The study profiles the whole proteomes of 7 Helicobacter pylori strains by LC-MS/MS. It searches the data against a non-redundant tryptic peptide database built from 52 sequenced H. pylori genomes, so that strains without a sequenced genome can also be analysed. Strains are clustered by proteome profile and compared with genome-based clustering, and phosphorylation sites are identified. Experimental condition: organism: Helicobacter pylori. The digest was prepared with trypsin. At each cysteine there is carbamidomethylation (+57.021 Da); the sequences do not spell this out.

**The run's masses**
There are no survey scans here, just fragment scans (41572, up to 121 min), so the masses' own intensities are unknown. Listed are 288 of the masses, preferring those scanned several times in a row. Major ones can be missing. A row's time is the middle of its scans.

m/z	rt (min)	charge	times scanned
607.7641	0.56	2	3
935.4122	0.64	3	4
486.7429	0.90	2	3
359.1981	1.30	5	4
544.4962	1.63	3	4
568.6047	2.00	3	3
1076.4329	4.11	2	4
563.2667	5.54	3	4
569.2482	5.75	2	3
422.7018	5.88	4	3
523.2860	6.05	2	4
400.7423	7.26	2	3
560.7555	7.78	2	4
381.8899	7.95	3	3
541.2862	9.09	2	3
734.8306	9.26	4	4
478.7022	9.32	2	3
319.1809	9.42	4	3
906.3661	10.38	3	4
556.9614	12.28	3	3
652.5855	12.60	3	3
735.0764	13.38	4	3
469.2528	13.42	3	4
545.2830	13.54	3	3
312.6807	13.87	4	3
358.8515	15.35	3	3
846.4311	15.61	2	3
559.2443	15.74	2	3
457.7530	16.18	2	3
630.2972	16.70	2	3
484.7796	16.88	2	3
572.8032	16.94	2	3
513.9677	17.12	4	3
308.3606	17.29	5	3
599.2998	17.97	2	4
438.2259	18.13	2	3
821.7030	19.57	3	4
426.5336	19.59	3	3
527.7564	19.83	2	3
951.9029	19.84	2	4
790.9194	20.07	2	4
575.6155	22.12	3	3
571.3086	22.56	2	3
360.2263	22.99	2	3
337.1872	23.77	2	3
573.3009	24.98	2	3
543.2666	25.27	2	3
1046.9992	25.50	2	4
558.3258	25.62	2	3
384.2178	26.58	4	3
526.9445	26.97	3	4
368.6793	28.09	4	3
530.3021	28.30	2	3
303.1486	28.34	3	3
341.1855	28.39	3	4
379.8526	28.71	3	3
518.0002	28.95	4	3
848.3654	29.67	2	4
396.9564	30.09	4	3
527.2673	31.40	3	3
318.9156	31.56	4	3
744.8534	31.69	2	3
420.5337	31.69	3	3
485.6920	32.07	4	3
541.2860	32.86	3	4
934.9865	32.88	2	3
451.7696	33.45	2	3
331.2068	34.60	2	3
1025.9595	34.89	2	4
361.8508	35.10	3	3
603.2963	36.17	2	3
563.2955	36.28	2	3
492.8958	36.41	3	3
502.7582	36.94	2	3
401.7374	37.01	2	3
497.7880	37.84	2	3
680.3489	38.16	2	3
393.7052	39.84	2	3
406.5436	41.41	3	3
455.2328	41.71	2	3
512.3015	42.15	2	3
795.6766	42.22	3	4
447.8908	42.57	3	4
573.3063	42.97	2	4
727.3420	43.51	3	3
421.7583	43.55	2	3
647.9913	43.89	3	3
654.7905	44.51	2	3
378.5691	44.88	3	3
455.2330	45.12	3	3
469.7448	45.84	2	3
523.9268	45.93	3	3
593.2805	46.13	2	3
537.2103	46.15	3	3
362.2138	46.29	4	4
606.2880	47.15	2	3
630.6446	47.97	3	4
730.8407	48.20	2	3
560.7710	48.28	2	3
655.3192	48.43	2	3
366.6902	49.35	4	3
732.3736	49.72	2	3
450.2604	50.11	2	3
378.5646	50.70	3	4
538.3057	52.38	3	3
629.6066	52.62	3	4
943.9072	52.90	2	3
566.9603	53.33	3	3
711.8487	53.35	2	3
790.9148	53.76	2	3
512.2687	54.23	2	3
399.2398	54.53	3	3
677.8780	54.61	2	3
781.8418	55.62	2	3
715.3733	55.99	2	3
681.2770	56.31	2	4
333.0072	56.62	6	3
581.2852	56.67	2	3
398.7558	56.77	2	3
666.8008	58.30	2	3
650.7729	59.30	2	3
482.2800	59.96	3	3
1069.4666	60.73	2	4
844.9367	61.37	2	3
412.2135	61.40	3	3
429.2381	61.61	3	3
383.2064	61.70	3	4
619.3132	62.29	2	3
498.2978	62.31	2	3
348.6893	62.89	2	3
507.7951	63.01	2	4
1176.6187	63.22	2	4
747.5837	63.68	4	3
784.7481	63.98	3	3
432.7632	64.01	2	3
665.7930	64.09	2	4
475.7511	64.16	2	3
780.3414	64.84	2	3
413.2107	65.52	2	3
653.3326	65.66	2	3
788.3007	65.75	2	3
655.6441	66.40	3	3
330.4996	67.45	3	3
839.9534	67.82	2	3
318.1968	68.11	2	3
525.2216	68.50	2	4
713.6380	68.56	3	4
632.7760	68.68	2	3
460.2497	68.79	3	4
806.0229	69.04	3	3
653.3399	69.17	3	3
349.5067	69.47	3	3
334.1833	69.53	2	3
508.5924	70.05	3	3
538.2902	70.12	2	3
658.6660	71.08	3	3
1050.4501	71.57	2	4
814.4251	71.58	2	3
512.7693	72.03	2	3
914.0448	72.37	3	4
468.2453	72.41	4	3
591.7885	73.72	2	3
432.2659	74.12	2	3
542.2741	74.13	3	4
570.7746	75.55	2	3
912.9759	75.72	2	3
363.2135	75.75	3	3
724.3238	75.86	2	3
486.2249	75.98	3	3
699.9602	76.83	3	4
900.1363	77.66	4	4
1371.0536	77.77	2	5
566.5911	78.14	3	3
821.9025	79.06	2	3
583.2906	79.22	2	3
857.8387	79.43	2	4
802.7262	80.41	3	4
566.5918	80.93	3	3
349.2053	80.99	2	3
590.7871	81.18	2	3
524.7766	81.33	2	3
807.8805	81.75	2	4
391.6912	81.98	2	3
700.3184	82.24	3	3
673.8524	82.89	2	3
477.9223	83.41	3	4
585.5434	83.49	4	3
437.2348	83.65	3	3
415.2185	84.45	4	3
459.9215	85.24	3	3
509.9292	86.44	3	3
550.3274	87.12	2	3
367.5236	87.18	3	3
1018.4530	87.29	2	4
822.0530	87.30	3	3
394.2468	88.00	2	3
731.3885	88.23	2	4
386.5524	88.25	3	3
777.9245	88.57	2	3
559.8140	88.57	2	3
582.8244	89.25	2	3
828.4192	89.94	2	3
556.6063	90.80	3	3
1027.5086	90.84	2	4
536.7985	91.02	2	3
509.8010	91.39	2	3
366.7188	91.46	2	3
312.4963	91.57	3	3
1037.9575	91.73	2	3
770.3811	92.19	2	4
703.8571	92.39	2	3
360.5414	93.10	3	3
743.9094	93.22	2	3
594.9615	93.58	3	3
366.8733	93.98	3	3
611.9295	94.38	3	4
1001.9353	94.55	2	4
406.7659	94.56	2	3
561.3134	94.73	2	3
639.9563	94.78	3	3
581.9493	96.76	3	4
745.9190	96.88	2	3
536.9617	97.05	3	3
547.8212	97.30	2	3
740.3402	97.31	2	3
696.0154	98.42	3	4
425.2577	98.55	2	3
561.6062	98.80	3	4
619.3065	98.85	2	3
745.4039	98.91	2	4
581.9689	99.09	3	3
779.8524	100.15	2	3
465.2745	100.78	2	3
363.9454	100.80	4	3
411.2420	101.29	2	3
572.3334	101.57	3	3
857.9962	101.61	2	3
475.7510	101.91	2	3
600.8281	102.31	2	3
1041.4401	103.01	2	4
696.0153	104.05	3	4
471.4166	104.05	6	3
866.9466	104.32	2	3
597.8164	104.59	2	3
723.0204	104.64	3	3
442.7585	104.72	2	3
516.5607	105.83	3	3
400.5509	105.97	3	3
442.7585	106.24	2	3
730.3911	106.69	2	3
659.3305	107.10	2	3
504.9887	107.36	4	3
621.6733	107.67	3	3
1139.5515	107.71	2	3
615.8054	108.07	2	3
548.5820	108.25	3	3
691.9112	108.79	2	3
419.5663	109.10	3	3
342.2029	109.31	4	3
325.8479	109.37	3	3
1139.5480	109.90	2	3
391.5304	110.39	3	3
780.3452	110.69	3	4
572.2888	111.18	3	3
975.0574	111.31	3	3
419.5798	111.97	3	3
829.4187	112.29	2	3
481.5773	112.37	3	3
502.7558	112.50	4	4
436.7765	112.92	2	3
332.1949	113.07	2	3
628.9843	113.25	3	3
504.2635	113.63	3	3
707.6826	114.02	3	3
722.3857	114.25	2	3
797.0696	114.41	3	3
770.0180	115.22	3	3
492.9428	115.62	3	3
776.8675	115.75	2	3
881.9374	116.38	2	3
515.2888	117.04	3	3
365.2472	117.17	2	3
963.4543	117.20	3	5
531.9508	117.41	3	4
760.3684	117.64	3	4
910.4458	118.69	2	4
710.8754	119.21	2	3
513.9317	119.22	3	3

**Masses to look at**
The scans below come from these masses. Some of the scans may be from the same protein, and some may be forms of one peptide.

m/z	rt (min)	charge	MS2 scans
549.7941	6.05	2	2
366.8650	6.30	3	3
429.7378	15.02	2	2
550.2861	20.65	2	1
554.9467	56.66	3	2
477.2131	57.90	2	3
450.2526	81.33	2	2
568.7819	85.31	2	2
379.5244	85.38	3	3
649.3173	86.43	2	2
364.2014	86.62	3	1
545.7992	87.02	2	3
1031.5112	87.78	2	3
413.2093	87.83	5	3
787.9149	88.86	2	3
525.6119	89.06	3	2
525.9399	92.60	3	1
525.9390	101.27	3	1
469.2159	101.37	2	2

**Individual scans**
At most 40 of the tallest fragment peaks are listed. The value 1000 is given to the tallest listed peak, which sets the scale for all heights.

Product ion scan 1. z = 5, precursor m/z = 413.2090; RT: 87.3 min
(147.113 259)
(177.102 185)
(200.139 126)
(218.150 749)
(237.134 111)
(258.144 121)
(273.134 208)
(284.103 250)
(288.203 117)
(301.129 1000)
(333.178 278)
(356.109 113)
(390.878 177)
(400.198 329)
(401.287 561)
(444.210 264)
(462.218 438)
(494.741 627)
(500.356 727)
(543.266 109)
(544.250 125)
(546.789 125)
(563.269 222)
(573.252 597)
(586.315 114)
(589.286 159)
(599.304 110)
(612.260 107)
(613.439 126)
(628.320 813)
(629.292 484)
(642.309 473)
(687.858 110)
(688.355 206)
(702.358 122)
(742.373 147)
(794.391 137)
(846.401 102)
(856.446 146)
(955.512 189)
Plausible peptides:
1) YHVSGLHHGPIGFPTEDAK (99%)
Annotated peaks:
147.113 y1
218.150 y2
333.178 y3
462.218 y4
563.269 y5
301.129 b2
400.198 b3
544.250 b5
794.391 b7
494.741 b9++
543.266 b10++
628.320 b12++
200.139 y2-H2O
444.210 y4-H2O
642.309 y6-H2O
846.401 y8-H2O
273.134 a2
237.134 int HV
258.144 int SGL

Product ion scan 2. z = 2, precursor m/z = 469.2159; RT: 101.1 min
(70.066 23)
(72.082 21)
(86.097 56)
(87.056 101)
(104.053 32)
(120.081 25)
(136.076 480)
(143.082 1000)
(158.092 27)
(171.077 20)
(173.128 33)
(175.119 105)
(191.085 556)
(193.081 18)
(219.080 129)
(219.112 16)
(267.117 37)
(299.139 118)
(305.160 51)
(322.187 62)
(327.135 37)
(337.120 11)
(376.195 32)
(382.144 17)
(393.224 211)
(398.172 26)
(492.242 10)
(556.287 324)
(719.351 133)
Plausible peptides:
1) SMYYAFR (99%)
Annotated peaks:
175.119 y1
322.187 y2
393.224 y3
556.287 y4
719.351 y5
219.080 b2
382.144 b3
158.092 y1-NH3
305.160 y2-NH3
376.195 y3-NH3
191.085 a2
219.112 int AF
299.139 int YY-CO
327.135 int YY
398.172 int YYA
104.053 immonium M
120.081 immonium F
136.076 immonium Y

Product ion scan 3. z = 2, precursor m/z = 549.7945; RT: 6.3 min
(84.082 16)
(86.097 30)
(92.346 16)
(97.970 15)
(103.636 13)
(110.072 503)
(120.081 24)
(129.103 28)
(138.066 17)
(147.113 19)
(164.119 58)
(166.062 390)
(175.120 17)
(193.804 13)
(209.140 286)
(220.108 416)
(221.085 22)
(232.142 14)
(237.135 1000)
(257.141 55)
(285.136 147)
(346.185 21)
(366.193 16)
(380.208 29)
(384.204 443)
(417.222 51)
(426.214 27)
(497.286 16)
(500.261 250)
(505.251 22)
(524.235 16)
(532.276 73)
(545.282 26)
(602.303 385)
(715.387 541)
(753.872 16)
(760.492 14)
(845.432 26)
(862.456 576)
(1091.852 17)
Plausible peptides:
1) VHFLGQANGR (99%)
Annotated peaks:
175.120 y1
232.142 y2
346.185 y3
417.222 y4
545.282 y5
602.303 y6
715.387 y7
862.456 y8
500.261 y9++
237.135 b2
384.204 b3
497.286 b4
845.432 y8-NH3
366.193 b3-H2O
209.140 a2
257.141 int HF-CO
285.136 int HF
86.097 immonium L/I
110.072 immonium H
120.081 immonium F

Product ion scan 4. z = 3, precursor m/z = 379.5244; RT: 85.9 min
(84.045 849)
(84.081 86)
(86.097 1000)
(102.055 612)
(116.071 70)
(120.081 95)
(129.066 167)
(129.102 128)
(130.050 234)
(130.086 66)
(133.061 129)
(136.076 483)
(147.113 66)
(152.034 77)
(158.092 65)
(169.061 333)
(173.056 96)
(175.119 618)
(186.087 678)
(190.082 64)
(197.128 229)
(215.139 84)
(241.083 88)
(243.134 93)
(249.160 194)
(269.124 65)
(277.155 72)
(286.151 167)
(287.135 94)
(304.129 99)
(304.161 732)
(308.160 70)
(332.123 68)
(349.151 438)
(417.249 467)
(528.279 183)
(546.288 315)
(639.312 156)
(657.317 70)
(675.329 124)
Plausible peptides:
1) GQYLEEIER (99%)
Annotated peaks:
175.119 y1
304.161 y2
417.249 y3
546.288 y4
675.329 y5
186.087 b2
349.151 b3
286.151 y2-H2O
287.135 y2-NH3
528.279 y4-H2O
657.317 y5-H2O
169.061 b2-NH3
332.123 b3-NH3
158.092 a2
215.139 int LE-CO
243.134 int LE
249.160 int YL-CO
277.155 int YL
84.045 immonium E-H2O
86.097 immonium L/I
102.055 immonium E
136.076 immonium Y

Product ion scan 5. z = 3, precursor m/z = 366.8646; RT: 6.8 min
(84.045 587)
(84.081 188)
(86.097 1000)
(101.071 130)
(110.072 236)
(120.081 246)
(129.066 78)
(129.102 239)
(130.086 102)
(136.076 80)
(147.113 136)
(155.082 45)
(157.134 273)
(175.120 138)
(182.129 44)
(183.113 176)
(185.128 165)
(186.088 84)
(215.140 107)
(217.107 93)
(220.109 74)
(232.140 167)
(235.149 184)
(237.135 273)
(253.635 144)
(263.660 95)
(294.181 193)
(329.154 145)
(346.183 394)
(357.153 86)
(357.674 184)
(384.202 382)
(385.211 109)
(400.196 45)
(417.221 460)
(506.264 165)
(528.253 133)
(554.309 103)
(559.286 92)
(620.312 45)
Same neutral mass as scan 3, at another charge. Recurring here: scan 3's b2, b3, y1, y2, y3 and y4.
Plausible peptides:
1) VHFLGQANGR (99%)
Annotated peaks:
175.120 y1
232.140 y2
346.183 y3
417.221 y4
237.135 b2
384.202 b3
554.309 b5
329.154 y3-NH3
400.196 y4-NH3
528.253 y5-NH3
186.088 int GQ
84.045 immonium Q-NH3
86.097 immonium L/I
101.071 immonium Q
110.072 immonium H
120.081 immonium F

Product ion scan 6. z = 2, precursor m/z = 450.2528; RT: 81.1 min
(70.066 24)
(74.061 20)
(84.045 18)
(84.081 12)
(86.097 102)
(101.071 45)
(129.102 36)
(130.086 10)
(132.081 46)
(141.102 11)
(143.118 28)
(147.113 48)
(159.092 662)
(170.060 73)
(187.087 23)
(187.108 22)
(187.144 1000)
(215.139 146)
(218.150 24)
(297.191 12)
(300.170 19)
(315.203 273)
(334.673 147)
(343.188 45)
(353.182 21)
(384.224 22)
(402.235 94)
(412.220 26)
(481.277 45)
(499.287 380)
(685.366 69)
Plausible peptides:
1) TLWPSPAK (99%)
Annotated peaks:
147.113 y1
218.150 y2
315.203 y3
402.235 y4
499.287 y5
685.366 y6
343.188 y6++
215.139 b2
129.102 y1-H2O
130.086 y1-NH3
297.191 y3-H2O
384.224 y4-H2O
481.277 y5-H2O
334.673 y6-NH3++
74.061 a1
187.144 a2
300.170 int LW
353.182 int PSPA
70.066 immonium P
84.081 immonium K-NH3
86.097 immonium L/I
159.092 immonium W

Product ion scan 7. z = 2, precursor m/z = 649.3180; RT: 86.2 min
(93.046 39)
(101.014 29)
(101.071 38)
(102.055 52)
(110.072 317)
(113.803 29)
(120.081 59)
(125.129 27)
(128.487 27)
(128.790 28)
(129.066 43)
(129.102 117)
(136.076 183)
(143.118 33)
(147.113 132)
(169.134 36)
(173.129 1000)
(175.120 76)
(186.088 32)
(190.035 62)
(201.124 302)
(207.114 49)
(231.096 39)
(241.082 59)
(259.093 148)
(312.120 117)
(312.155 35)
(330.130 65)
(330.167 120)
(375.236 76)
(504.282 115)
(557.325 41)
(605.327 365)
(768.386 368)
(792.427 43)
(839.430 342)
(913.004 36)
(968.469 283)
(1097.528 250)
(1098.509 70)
Plausible peptides:
1) SLEEAYTETVR (99%)
Annotated peaks:
175.120 y1
375.236 y3
504.282 y4
605.327 y5
768.386 y6
839.430 y7
968.469 y8
1097.528 y9
201.124 b2
330.167 b3
312.155 b3-H2O
173.129 a2
231.096 int TE
241.082 int EE-H2O
259.093 int EE
312.120 int EEA-H2O
330.130 int EEA
102.055 immonium E
136.076 immonium Y

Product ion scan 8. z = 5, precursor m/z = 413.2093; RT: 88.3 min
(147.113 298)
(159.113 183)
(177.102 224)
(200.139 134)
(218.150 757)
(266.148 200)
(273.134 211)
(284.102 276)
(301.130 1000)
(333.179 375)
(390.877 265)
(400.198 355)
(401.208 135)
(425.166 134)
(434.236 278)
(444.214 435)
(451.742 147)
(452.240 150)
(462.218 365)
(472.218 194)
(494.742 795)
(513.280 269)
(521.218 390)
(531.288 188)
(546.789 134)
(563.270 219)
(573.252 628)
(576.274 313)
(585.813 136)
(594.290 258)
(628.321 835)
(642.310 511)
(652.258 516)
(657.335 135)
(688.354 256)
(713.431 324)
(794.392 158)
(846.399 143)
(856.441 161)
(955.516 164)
Same precursor as scan 1. Shared peaks include scan 1's b7, b9++, b12++, y1, y2, y3, y4 and y5.
Plausible peptides:
1) YHVSGLHHGPIGFPTEDAK (99%)
Annotated peaks:
147.113 y1
218.150 y2
333.179 y3
462.218 y4
563.270 y5
301.130 b2
400.198 b3
657.335 b6
794.392 b7
494.742 b9++
628.321 b12++
200.139 y2-H2O
444.214 y4-H2O
642.310 y6-H2O
846.399 y8-H2O
273.134 a2

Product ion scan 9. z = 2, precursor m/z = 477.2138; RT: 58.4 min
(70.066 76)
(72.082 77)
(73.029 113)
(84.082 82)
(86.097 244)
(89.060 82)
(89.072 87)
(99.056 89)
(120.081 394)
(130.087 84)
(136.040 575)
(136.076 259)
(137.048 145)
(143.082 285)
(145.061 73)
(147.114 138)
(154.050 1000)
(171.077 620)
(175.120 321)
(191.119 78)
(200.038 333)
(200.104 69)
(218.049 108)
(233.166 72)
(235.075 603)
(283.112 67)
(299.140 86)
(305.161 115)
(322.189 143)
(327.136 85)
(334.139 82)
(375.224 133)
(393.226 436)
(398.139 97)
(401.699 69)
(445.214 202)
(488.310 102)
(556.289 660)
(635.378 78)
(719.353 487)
Compared with scan 2, the neutral mass is about 16.00 Da heavier. Recurring here: scan 2's y1, y2, y3, y4 and y5. Moved by the same mass: scan 2's b2 to 235.075, b3 to 398.139.
Plausible peptides:
1) SM[Oxidation]YYAFR (99%)
Annotated peaks:
175.120 y1
322.189 y2
393.226 y3
556.289 y4
719.353 y5
235.075 b2
398.139 b3
305.161 y2-NH3
171.077 b2-CH4SO
334.139 b3-CH4SO
445.214 precursor-CH4SO++
120.081 immonium F
136.076 immonium Y

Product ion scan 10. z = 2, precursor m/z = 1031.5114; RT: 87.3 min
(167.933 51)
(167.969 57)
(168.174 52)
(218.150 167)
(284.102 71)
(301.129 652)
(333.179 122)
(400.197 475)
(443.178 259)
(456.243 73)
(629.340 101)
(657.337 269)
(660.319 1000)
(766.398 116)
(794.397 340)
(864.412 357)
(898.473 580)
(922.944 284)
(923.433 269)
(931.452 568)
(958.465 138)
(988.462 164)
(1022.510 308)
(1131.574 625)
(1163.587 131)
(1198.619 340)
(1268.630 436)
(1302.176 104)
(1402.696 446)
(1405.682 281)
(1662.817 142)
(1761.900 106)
The same neutral mass as scan 1, at another charge and at about the same time. Shared peaks include scan 1's b2, b3, b7, y2 and y3.
Plausible peptides:
1) YHVSGLHHGPIGFPTEDAK (99%)
Annotated peaks:
218.150 y2
333.179 y3
660.319 y6
864.412 y8
1131.574 y11
1268.630 y12
1405.682 y13
1662.817 y16
1761.900 y17
301.129 b2
400.197 b3
657.337 b6
794.397 b7
931.452 b8
988.462 b9
1198.619 b11
1402.696 b13
922.944 b17++
958.465 b18++
629.340 a6
766.398 a7
1022.510 precursor-H2O++
443.178 int PTED

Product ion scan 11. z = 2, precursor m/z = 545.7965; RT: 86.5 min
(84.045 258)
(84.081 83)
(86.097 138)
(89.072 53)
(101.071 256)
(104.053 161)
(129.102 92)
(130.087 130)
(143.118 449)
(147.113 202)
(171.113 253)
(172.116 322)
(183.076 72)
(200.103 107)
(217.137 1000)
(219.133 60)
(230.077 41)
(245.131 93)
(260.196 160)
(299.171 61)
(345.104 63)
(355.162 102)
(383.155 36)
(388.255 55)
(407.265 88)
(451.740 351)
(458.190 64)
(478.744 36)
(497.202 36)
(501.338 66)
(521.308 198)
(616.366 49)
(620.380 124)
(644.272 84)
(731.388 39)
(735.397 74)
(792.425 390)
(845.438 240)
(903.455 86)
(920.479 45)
Plausible peptides:
1) VAQGDVNFLK (99%)
Annotated peaks:
147.113 y1
260.196 y2
407.265 y3
521.308 y4
620.380 y5
735.397 y6
792.425 y7
920.479 y8
171.113 b2
299.171 b3
129.102 y1-H2O
130.087 y1-NH3
903.455 y8-NH3
451.740 y8-H2O++
143.118 a2
200.103 int AQ
84.045 immonium Q-NH3
84.081 immonium K-NH3
86.097 immonium L/I
101.071 immonium Q

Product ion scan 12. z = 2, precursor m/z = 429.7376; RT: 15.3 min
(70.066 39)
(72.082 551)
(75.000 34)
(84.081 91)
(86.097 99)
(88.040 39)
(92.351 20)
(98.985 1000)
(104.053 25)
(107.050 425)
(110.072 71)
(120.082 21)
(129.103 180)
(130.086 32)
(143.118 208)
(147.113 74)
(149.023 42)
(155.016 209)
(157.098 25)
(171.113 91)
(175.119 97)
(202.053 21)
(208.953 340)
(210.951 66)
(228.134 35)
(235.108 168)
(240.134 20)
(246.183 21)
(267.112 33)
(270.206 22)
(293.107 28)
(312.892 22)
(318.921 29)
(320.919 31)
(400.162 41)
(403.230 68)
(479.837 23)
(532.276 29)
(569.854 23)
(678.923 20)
Plausible peptides:
1) VAGVELDR (85%)
2) IGGDLIDR (10%)
Different peptides fit this precursor.
Annotated peaks for the leading candidate:
175.119 y1
403.230 y3
532.276 y4
171.113 b2
228.134 b3
143.118 a2
72.082 immonium V
86.097 immonium L/I
88.040 immonium D

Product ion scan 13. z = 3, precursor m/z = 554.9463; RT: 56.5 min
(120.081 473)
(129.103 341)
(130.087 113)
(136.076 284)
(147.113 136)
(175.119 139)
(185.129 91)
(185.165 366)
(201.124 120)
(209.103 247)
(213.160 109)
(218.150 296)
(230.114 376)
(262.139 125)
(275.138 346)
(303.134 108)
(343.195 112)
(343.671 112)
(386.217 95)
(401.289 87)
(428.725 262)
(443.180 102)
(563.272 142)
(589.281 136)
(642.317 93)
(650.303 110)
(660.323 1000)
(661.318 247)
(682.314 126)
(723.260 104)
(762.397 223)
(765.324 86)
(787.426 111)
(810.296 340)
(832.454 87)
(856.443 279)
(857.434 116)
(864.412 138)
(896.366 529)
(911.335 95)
Relative to scan 10, the neutral mass is about 399.19 Da lighter. The peaks in common include that scan's y2, y6 and y8. Shifted by that mass: that scan's b9 to 589.281 (b6 here).
Plausible peptides:
1) SGLHHGPIGFPTEDAK (99%)
Annotated peaks:
147.113 y1
218.150 y2
563.272 y5
660.323 y6
864.412 y8
589.281 b6
343.671 b7++
856.443 b9
428.725 b9++
129.103 y1-H2O
130.087 y1-NH3
201.124 y2-NH3
642.317 y6-H2O
443.180 int PTED
120.081 immonium F

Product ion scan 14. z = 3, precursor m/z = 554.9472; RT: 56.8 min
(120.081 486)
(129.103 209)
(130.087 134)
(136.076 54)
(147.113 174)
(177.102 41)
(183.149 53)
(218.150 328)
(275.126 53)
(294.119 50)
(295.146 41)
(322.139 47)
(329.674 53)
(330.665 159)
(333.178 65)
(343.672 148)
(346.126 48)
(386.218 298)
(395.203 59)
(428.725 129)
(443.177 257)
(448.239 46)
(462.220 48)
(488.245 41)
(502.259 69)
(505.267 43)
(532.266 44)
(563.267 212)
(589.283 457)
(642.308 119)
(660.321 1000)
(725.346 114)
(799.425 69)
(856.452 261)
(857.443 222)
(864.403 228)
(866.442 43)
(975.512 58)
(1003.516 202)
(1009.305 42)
The same precursor as scan 13 and at about the same time. Recurring here: that scan's b7++, b9, b9++, y1, y2, y5, y6 and y8.
Plausible peptides:
1) SGLHHGPIGFPTEDAK (99%)
Annotated peaks:
147.113 y1
218.150 y2
333.178 y3
462.220 y4
563.267 y5
660.321 y6
330.665 y6++
864.403 y8
395.203 b4
532.266 b5
589.283 b6
295.146 b6++
343.672 b7++
799.425 b8
856.452 b9
428.725 b9++
1003.516 b10
502.259 b10++
129.103 y1-H2O
130.087 y1-NH3
642.308 y6-H2O
975.512 a10
275.126 int HH
346.126 int TED
443.177 int PTED
120.081 immonium F

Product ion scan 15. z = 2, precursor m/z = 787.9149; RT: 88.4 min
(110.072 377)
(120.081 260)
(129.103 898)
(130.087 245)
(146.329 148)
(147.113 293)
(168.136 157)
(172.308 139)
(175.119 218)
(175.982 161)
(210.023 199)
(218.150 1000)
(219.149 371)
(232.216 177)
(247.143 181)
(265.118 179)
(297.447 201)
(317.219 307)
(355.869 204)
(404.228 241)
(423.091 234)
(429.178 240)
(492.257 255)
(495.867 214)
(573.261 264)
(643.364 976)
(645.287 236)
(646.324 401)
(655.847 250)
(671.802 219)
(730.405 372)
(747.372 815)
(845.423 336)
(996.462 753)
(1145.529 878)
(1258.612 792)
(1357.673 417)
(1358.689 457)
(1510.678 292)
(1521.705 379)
Plausible peptides:
1) MREIISDGNELVAK (99%)
Annotated peaks:
147.113 y1
218.150 y2
317.219 y3
643.364 b5
730.405 b6
845.423 b7
1145.529 b10
573.261 b10++
1258.612 b11
1357.673 b12
129.103 y1-H2O
130.087 y1-NH3

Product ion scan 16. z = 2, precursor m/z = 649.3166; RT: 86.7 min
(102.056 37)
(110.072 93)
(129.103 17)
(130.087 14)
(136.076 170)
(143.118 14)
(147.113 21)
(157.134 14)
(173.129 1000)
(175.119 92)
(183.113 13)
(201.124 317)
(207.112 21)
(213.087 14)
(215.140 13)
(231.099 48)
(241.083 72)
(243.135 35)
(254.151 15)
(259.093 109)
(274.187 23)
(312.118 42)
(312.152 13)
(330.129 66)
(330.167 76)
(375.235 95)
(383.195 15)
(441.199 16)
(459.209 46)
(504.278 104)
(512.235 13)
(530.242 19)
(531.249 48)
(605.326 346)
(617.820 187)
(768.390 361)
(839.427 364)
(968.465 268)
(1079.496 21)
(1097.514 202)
Same precursor as scan 7. Shared peaks include that scan's y1, y3, y4, y5, y6, y7, y8 and y9.
Plausible peptides:
1) SLEEAYTETVR (99%)
Annotated peaks:
175.119 y1
274.187 y2
375.235 y3
504.278 y4
605.326 y5
768.390 y6
839.427 y7
968.465 y8
1097.514 y9
201.124 b2
330.167 b3
459.209 b4
530.242 b5
1079.496 y9-H2O
183.113 b2-H2O
312.152 b3-H2O
441.199 b4-H2O
512.235 b5-H2O
173.129 a2
213.087 int TE-H2O
215.140 int LE-CO
231.099 int TE
241.083 int EE-H2O
243.135 int LE
259.093 int EE
312.118 int EEA-H2O
330.129 int EEA
102.056 immonium E
136.076 immonium Y

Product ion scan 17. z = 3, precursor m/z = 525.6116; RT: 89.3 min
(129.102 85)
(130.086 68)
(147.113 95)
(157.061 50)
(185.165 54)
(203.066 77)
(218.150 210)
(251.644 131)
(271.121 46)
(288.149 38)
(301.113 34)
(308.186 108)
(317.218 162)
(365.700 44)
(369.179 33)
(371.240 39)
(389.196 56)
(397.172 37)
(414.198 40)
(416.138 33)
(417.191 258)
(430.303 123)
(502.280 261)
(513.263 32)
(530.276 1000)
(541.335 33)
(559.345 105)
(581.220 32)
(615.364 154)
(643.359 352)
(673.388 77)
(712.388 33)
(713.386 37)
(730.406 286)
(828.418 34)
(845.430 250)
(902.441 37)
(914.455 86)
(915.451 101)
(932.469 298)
The same neutral mass as scan 15, in a different charge state. Shared peaks include that scan's b5, y1, y2 and y3.
Plausible peptides:
1) MREIISDGNELVAK (99%)
Annotated peaks:
147.113 y1
218.150 y2
317.218 y3
430.303 y4
559.345 y5
673.388 y6
932.469 y9
288.149 b2
417.191 b3
530.276 b4
643.359 b5
365.700 b6++
902.441 b8
129.102 y1-H2O
130.086 y1-NH3
541.335 y5-H2O
713.386 y7-NH3
914.455 y9-H2O
915.451 y9-NH3
271.121 b2-NH3
712.388 b6-H2O
389.196 a3
502.280 a4
615.364 a5
203.066 int SD
301.113 int GNE
414.198 int GNEL
416.138 int DGNE

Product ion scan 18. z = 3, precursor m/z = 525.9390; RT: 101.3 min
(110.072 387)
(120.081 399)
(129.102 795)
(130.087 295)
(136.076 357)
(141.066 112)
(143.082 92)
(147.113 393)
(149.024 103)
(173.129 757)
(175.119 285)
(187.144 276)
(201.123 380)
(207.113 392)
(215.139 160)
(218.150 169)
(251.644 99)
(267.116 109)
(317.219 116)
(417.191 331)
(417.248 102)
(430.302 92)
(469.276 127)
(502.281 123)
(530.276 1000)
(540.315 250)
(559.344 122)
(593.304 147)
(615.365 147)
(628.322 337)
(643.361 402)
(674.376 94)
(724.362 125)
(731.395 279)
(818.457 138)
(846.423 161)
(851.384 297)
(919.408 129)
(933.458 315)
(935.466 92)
Against scan 15, the neutral mass is about 0.98 Da heavier. Recurring here: scan 15's b5, y1, y2 and y3.
Plausible peptides:
1) MREIISDGN[Deamidated]ELVAK (99%)
Annotated peaks:
147.113 y1
218.150 y2
317.219 y3
430.302 y4
559.344 y5
674.376 y6
731.395 y7
846.423 y8
933.458 y9
417.191 b3
530.276 b4
643.361 b5
129.102 y1-H2O
130.087 y1-NH3
201.123 y2-NH3
502.281 a4
615.365 a5

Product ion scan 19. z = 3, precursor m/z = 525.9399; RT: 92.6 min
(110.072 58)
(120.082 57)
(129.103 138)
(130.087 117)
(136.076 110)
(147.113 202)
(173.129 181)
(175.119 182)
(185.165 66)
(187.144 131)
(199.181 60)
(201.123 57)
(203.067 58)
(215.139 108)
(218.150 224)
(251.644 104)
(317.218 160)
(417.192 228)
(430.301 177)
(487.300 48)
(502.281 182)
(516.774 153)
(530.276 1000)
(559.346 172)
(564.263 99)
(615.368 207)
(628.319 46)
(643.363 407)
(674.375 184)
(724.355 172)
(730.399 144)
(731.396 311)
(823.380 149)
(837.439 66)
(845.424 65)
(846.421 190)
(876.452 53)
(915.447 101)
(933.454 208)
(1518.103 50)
The same precursor as scan 18, but 9 min earlier. The peaks in common include scan 18's y2, y3, y4, y5, y6, y7, y8 and y9.
Plausible peptides:
1) MREIISDGN[Deamidated]ELVAK (99%)
Annotated peaks:
147.113 y1
218.150 y2
317.218 y3
430.301 y4
559.346 y5
674.375 y6
731.396 y7
846.421 y8
933.454 y9
417.192 b3
530.276 b4
643.363 b5
730.399 b6
845.424 b7
129.103 y1-H2O
130.087 y1-NH3
201.123 y2-NH3
915.447 y9-H2O
502.281 a4
615.368 a5
203.067 int SD

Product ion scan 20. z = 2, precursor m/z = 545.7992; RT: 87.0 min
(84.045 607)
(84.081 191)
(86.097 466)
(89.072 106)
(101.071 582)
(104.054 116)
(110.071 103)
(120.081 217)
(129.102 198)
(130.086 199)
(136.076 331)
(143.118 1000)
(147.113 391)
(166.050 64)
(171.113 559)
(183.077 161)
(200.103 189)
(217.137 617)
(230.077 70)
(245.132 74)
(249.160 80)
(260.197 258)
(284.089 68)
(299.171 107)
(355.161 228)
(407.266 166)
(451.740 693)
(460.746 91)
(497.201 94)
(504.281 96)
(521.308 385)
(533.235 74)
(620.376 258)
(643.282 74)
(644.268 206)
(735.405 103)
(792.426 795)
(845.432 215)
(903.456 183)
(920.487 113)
The same precursor as scan 11. Recurring here: scan 11's y1, y2, y3, y4, y5, y6, y7 and y8.
Plausible peptides:
1) VAQGDVNFLK (99%)
Annotated peaks:
147.113 y1
260.197 y2
407.266 y3
521.308 y4
620.376 y5
735.405 y6
792.426 y7
920.487 y8
460.746 y8++
171.113 b2
299.171 b3
129.102 y1-H2O
130.086 y1-NH3
504.281 y4-NH3
903.456 y8-NH3
451.740 y8-H2O++
143.118 a2
200.103 int AQ
84.045 immonium Q-NH3
84.081 immonium K-NH3
86.097 immonium L/I
101.071 immonium Q
120.081 immonium F

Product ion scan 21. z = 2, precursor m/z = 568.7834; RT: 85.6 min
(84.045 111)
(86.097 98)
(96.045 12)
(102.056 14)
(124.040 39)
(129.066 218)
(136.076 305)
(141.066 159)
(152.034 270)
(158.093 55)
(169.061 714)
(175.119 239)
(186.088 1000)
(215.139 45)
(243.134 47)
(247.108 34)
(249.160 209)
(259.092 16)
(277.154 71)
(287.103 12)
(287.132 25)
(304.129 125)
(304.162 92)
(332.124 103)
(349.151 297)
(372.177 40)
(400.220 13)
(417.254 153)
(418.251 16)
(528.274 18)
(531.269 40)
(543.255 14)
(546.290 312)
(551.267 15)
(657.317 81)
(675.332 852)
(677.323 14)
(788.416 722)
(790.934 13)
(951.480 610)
Same neutral mass as scan 4, at another charge and at about the same time. Shared peaks include scan 4's b2, b3, y1, y2, y4 and y5.
Plausible peptides:
1) GQYLEEIER (99%)
Annotated peaks:
175.119 y1
304.162 y2
546.290 y4
675.332 y5
788.416 y6
951.480 y7
186.088 b2
349.151 b3
287.132 y2-NH3
400.220 y3-NH3
528.274 y4-H2O
657.317 y5-H2O
531.269 y8-H2O++
169.061 b2-NH3
332.124 b3-NH3
158.093 a2
215.139 int LE-CO
243.134 int LE
249.160 int YL-CO
259.092 int EE
277.154 int YL
372.177 int LEE
84.045 immonium E-H2O
86.097 immonium L/I
102.056 immonium E
136.076 immonium Y

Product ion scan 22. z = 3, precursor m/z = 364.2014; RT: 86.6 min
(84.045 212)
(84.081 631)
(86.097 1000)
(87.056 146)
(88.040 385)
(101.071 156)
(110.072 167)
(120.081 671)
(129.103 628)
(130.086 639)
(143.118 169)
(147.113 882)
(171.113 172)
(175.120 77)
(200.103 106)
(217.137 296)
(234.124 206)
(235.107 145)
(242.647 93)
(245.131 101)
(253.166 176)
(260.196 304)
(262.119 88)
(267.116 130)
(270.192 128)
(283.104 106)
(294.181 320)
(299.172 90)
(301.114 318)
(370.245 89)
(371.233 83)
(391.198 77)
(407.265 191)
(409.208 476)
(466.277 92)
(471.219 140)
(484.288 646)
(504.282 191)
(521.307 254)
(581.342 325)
Same neutral mass as scan 20, in a different charge state and at about the same time. Shared peaks include scan 20's b2, b3, y1, y2, y3 and y4.
Plausible peptides:
1) VAQGDVNFLK (99%)
Annotated peaks:
147.113 y1
260.196 y2
407.265 y3
521.307 y4
171.113 b2
299.172 b3
471.219 b5
129.103 y1-H2O
130.086 y1-NH3
504.282 y4-NH3
143.118 a2
200.103 int AQ
234.124 int NF-CO
262.119 int NF
301.114 int QGD
84.045 immonium Q-NH3
84.081 immonium K-NH3
86.097 immonium L/I
87.056 immonium N
88.040 immonium D
101.071 immonium Q
120.081 immonium F

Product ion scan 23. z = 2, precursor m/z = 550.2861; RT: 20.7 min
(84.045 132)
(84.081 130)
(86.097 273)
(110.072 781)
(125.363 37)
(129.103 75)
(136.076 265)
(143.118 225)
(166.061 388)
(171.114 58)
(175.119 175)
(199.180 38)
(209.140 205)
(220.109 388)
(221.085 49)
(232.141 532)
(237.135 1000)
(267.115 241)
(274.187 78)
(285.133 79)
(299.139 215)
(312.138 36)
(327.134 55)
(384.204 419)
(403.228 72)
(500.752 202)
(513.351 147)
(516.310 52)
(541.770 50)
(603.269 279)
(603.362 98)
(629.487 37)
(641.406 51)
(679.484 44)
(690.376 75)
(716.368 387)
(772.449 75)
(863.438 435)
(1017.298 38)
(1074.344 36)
Compared with scan 3, the neutral mass is about 0.98 Da heavier. Shared peaks include that scan's b2, b3, y1 and y2. Shifted by that mass, divided by the ion's charge: scan 3's y7 to 716.368, y8 to 863.438, y9++ to 500.752.
Plausible peptides:
1) VHFLGQAN[Deamidated]GR (98%)
Annotated peaks:
175.119 y1
232.141 y2
716.368 y7
863.438 y8
500.752 y9++
237.135 b2
384.204 b3
209.140 a2
541.770 precursor-NH3++
143.118 int LG-CO
171.114 int LG
285.133 int HF
84.045 immonium Q-NH3
86.097 immonium L/I
110.072 immonium H

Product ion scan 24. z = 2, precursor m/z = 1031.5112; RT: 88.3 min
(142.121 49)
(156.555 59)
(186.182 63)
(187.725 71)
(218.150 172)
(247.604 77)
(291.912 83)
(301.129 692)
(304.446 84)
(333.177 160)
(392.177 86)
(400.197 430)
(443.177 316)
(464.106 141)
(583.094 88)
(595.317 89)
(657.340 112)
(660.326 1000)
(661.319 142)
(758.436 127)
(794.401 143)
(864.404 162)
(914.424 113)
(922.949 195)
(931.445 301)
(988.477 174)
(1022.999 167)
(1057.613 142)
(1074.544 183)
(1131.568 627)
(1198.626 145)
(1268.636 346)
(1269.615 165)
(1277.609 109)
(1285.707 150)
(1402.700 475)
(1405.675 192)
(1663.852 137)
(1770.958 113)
The same precursor as scan 10. The peaks in common include that scan's b17++, y2, y3, y6, y8, y11, y12 and y13.
Plausible peptides:
1) YHVSGLHHGPIGFPTEDAK (99%)
Annotated peaks:
218.150 y2
333.177 y3
660.326 y6
864.404 y8
1074.544 y10
1131.568 y11
1268.636 y12
1405.675 y13
301.129 b2
400.197 b3
657.340 b6
794.401 b7
931.445 b8
988.477 b9
1198.626 b11
1402.700 b13
922.949 b17++
1022.999 precursor-NH3++
443.177 int PTED

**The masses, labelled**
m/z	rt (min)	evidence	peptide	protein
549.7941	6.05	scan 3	VHFLGQANGR	2-oxoglutarate synthase subunit alpha (A0A7K1P0Y5)
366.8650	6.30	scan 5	VHFLGQANGR	2-oxoglutarate synthase subunit alpha (A0A7K1P0Y5)
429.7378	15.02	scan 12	VAGVELDR	rplT
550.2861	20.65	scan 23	VHFLGQAN[Deamidated]GR	2-oxoglutarate synthase subunit alpha (A0A7K1P0Y5)
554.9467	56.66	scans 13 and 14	SGLHHGPIGFPTEDAK	2-oxoglutarate synthase subunit alpha (A0A7K1P0Y5)
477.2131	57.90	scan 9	SM[Oxidation]YYAFR	rplT
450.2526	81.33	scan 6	TLWPSPAK	2-oxoglutarate synthase subunit alpha (A0A7K1P0Y5)
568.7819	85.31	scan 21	GQYLEEIER	2-oxoglutarate synthase subunit alpha (A0A7K1P0Y5)
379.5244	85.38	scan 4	GQYLEEIER	2-oxoglutarate synthase subunit alpha (A0A7K1P0Y5)
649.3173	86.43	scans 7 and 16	SLEEAYTETVR	2-oxoglutarate synthase subunit alpha (A0A7K1P0Y5)
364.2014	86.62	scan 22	VAQGDVNFLK	2-oxoglutarate synthase subunit alpha (A0A7K1P0Y5)
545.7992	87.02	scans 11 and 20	VAQGDVNFLK	2-oxoglutarate synthase subunit alpha (A0A7K1P0Y5)
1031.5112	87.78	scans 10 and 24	YHVSGLHHGPIGFPTEDAK	2-oxoglutarate synthase subunit alpha (A0A7K1P0Y5)
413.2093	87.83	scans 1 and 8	YHVSGLHHGPIGFPTEDAK	2-oxoglutarate synthase subunit alpha (A0A7K1P0Y5)
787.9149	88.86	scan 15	MREIISDGNELVAK	2-oxoglutarate synthase subunit alpha (A0A7K1P0Y5)
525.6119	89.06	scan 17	MREIISDGNELVAK	2-oxoglutarate synthase subunit alpha (A0A7K1P0Y5)
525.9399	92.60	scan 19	MREIISDGN[Deamidated]ELVAK	2-oxoglutarate synthase subunit alpha (A0A7K1P0Y5)
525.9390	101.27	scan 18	MREIISDGN[Deamidated]ELVAK	2-oxoglutarate synthase subunit alpha (A0A7K1P0Y5)
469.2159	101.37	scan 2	SMYYAFR	rplT

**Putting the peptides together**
- Scans 1, 3, 4, 5, 6, 7, 8, 10, 11, 13, 14, 15, 16, 17, 18, 19, 20, 21, 22, 23 and 24: 8 peptides of 2-oxoglutarate synthase subunit alpha (F7218_05775, A0A7K1P0Y5). These scans cover residues 1-14, 117-126, 142-152, 226-244, 311-318, 338-346 and 352-361 of its 375 residues.
- Scans 2, 9 and 12: 2 peptides of Large ribosomal subunit protein bL20 (rplT, A0A0L0Q7E5). These scans cover residues 41-47 and 84-91 of its 116 residues.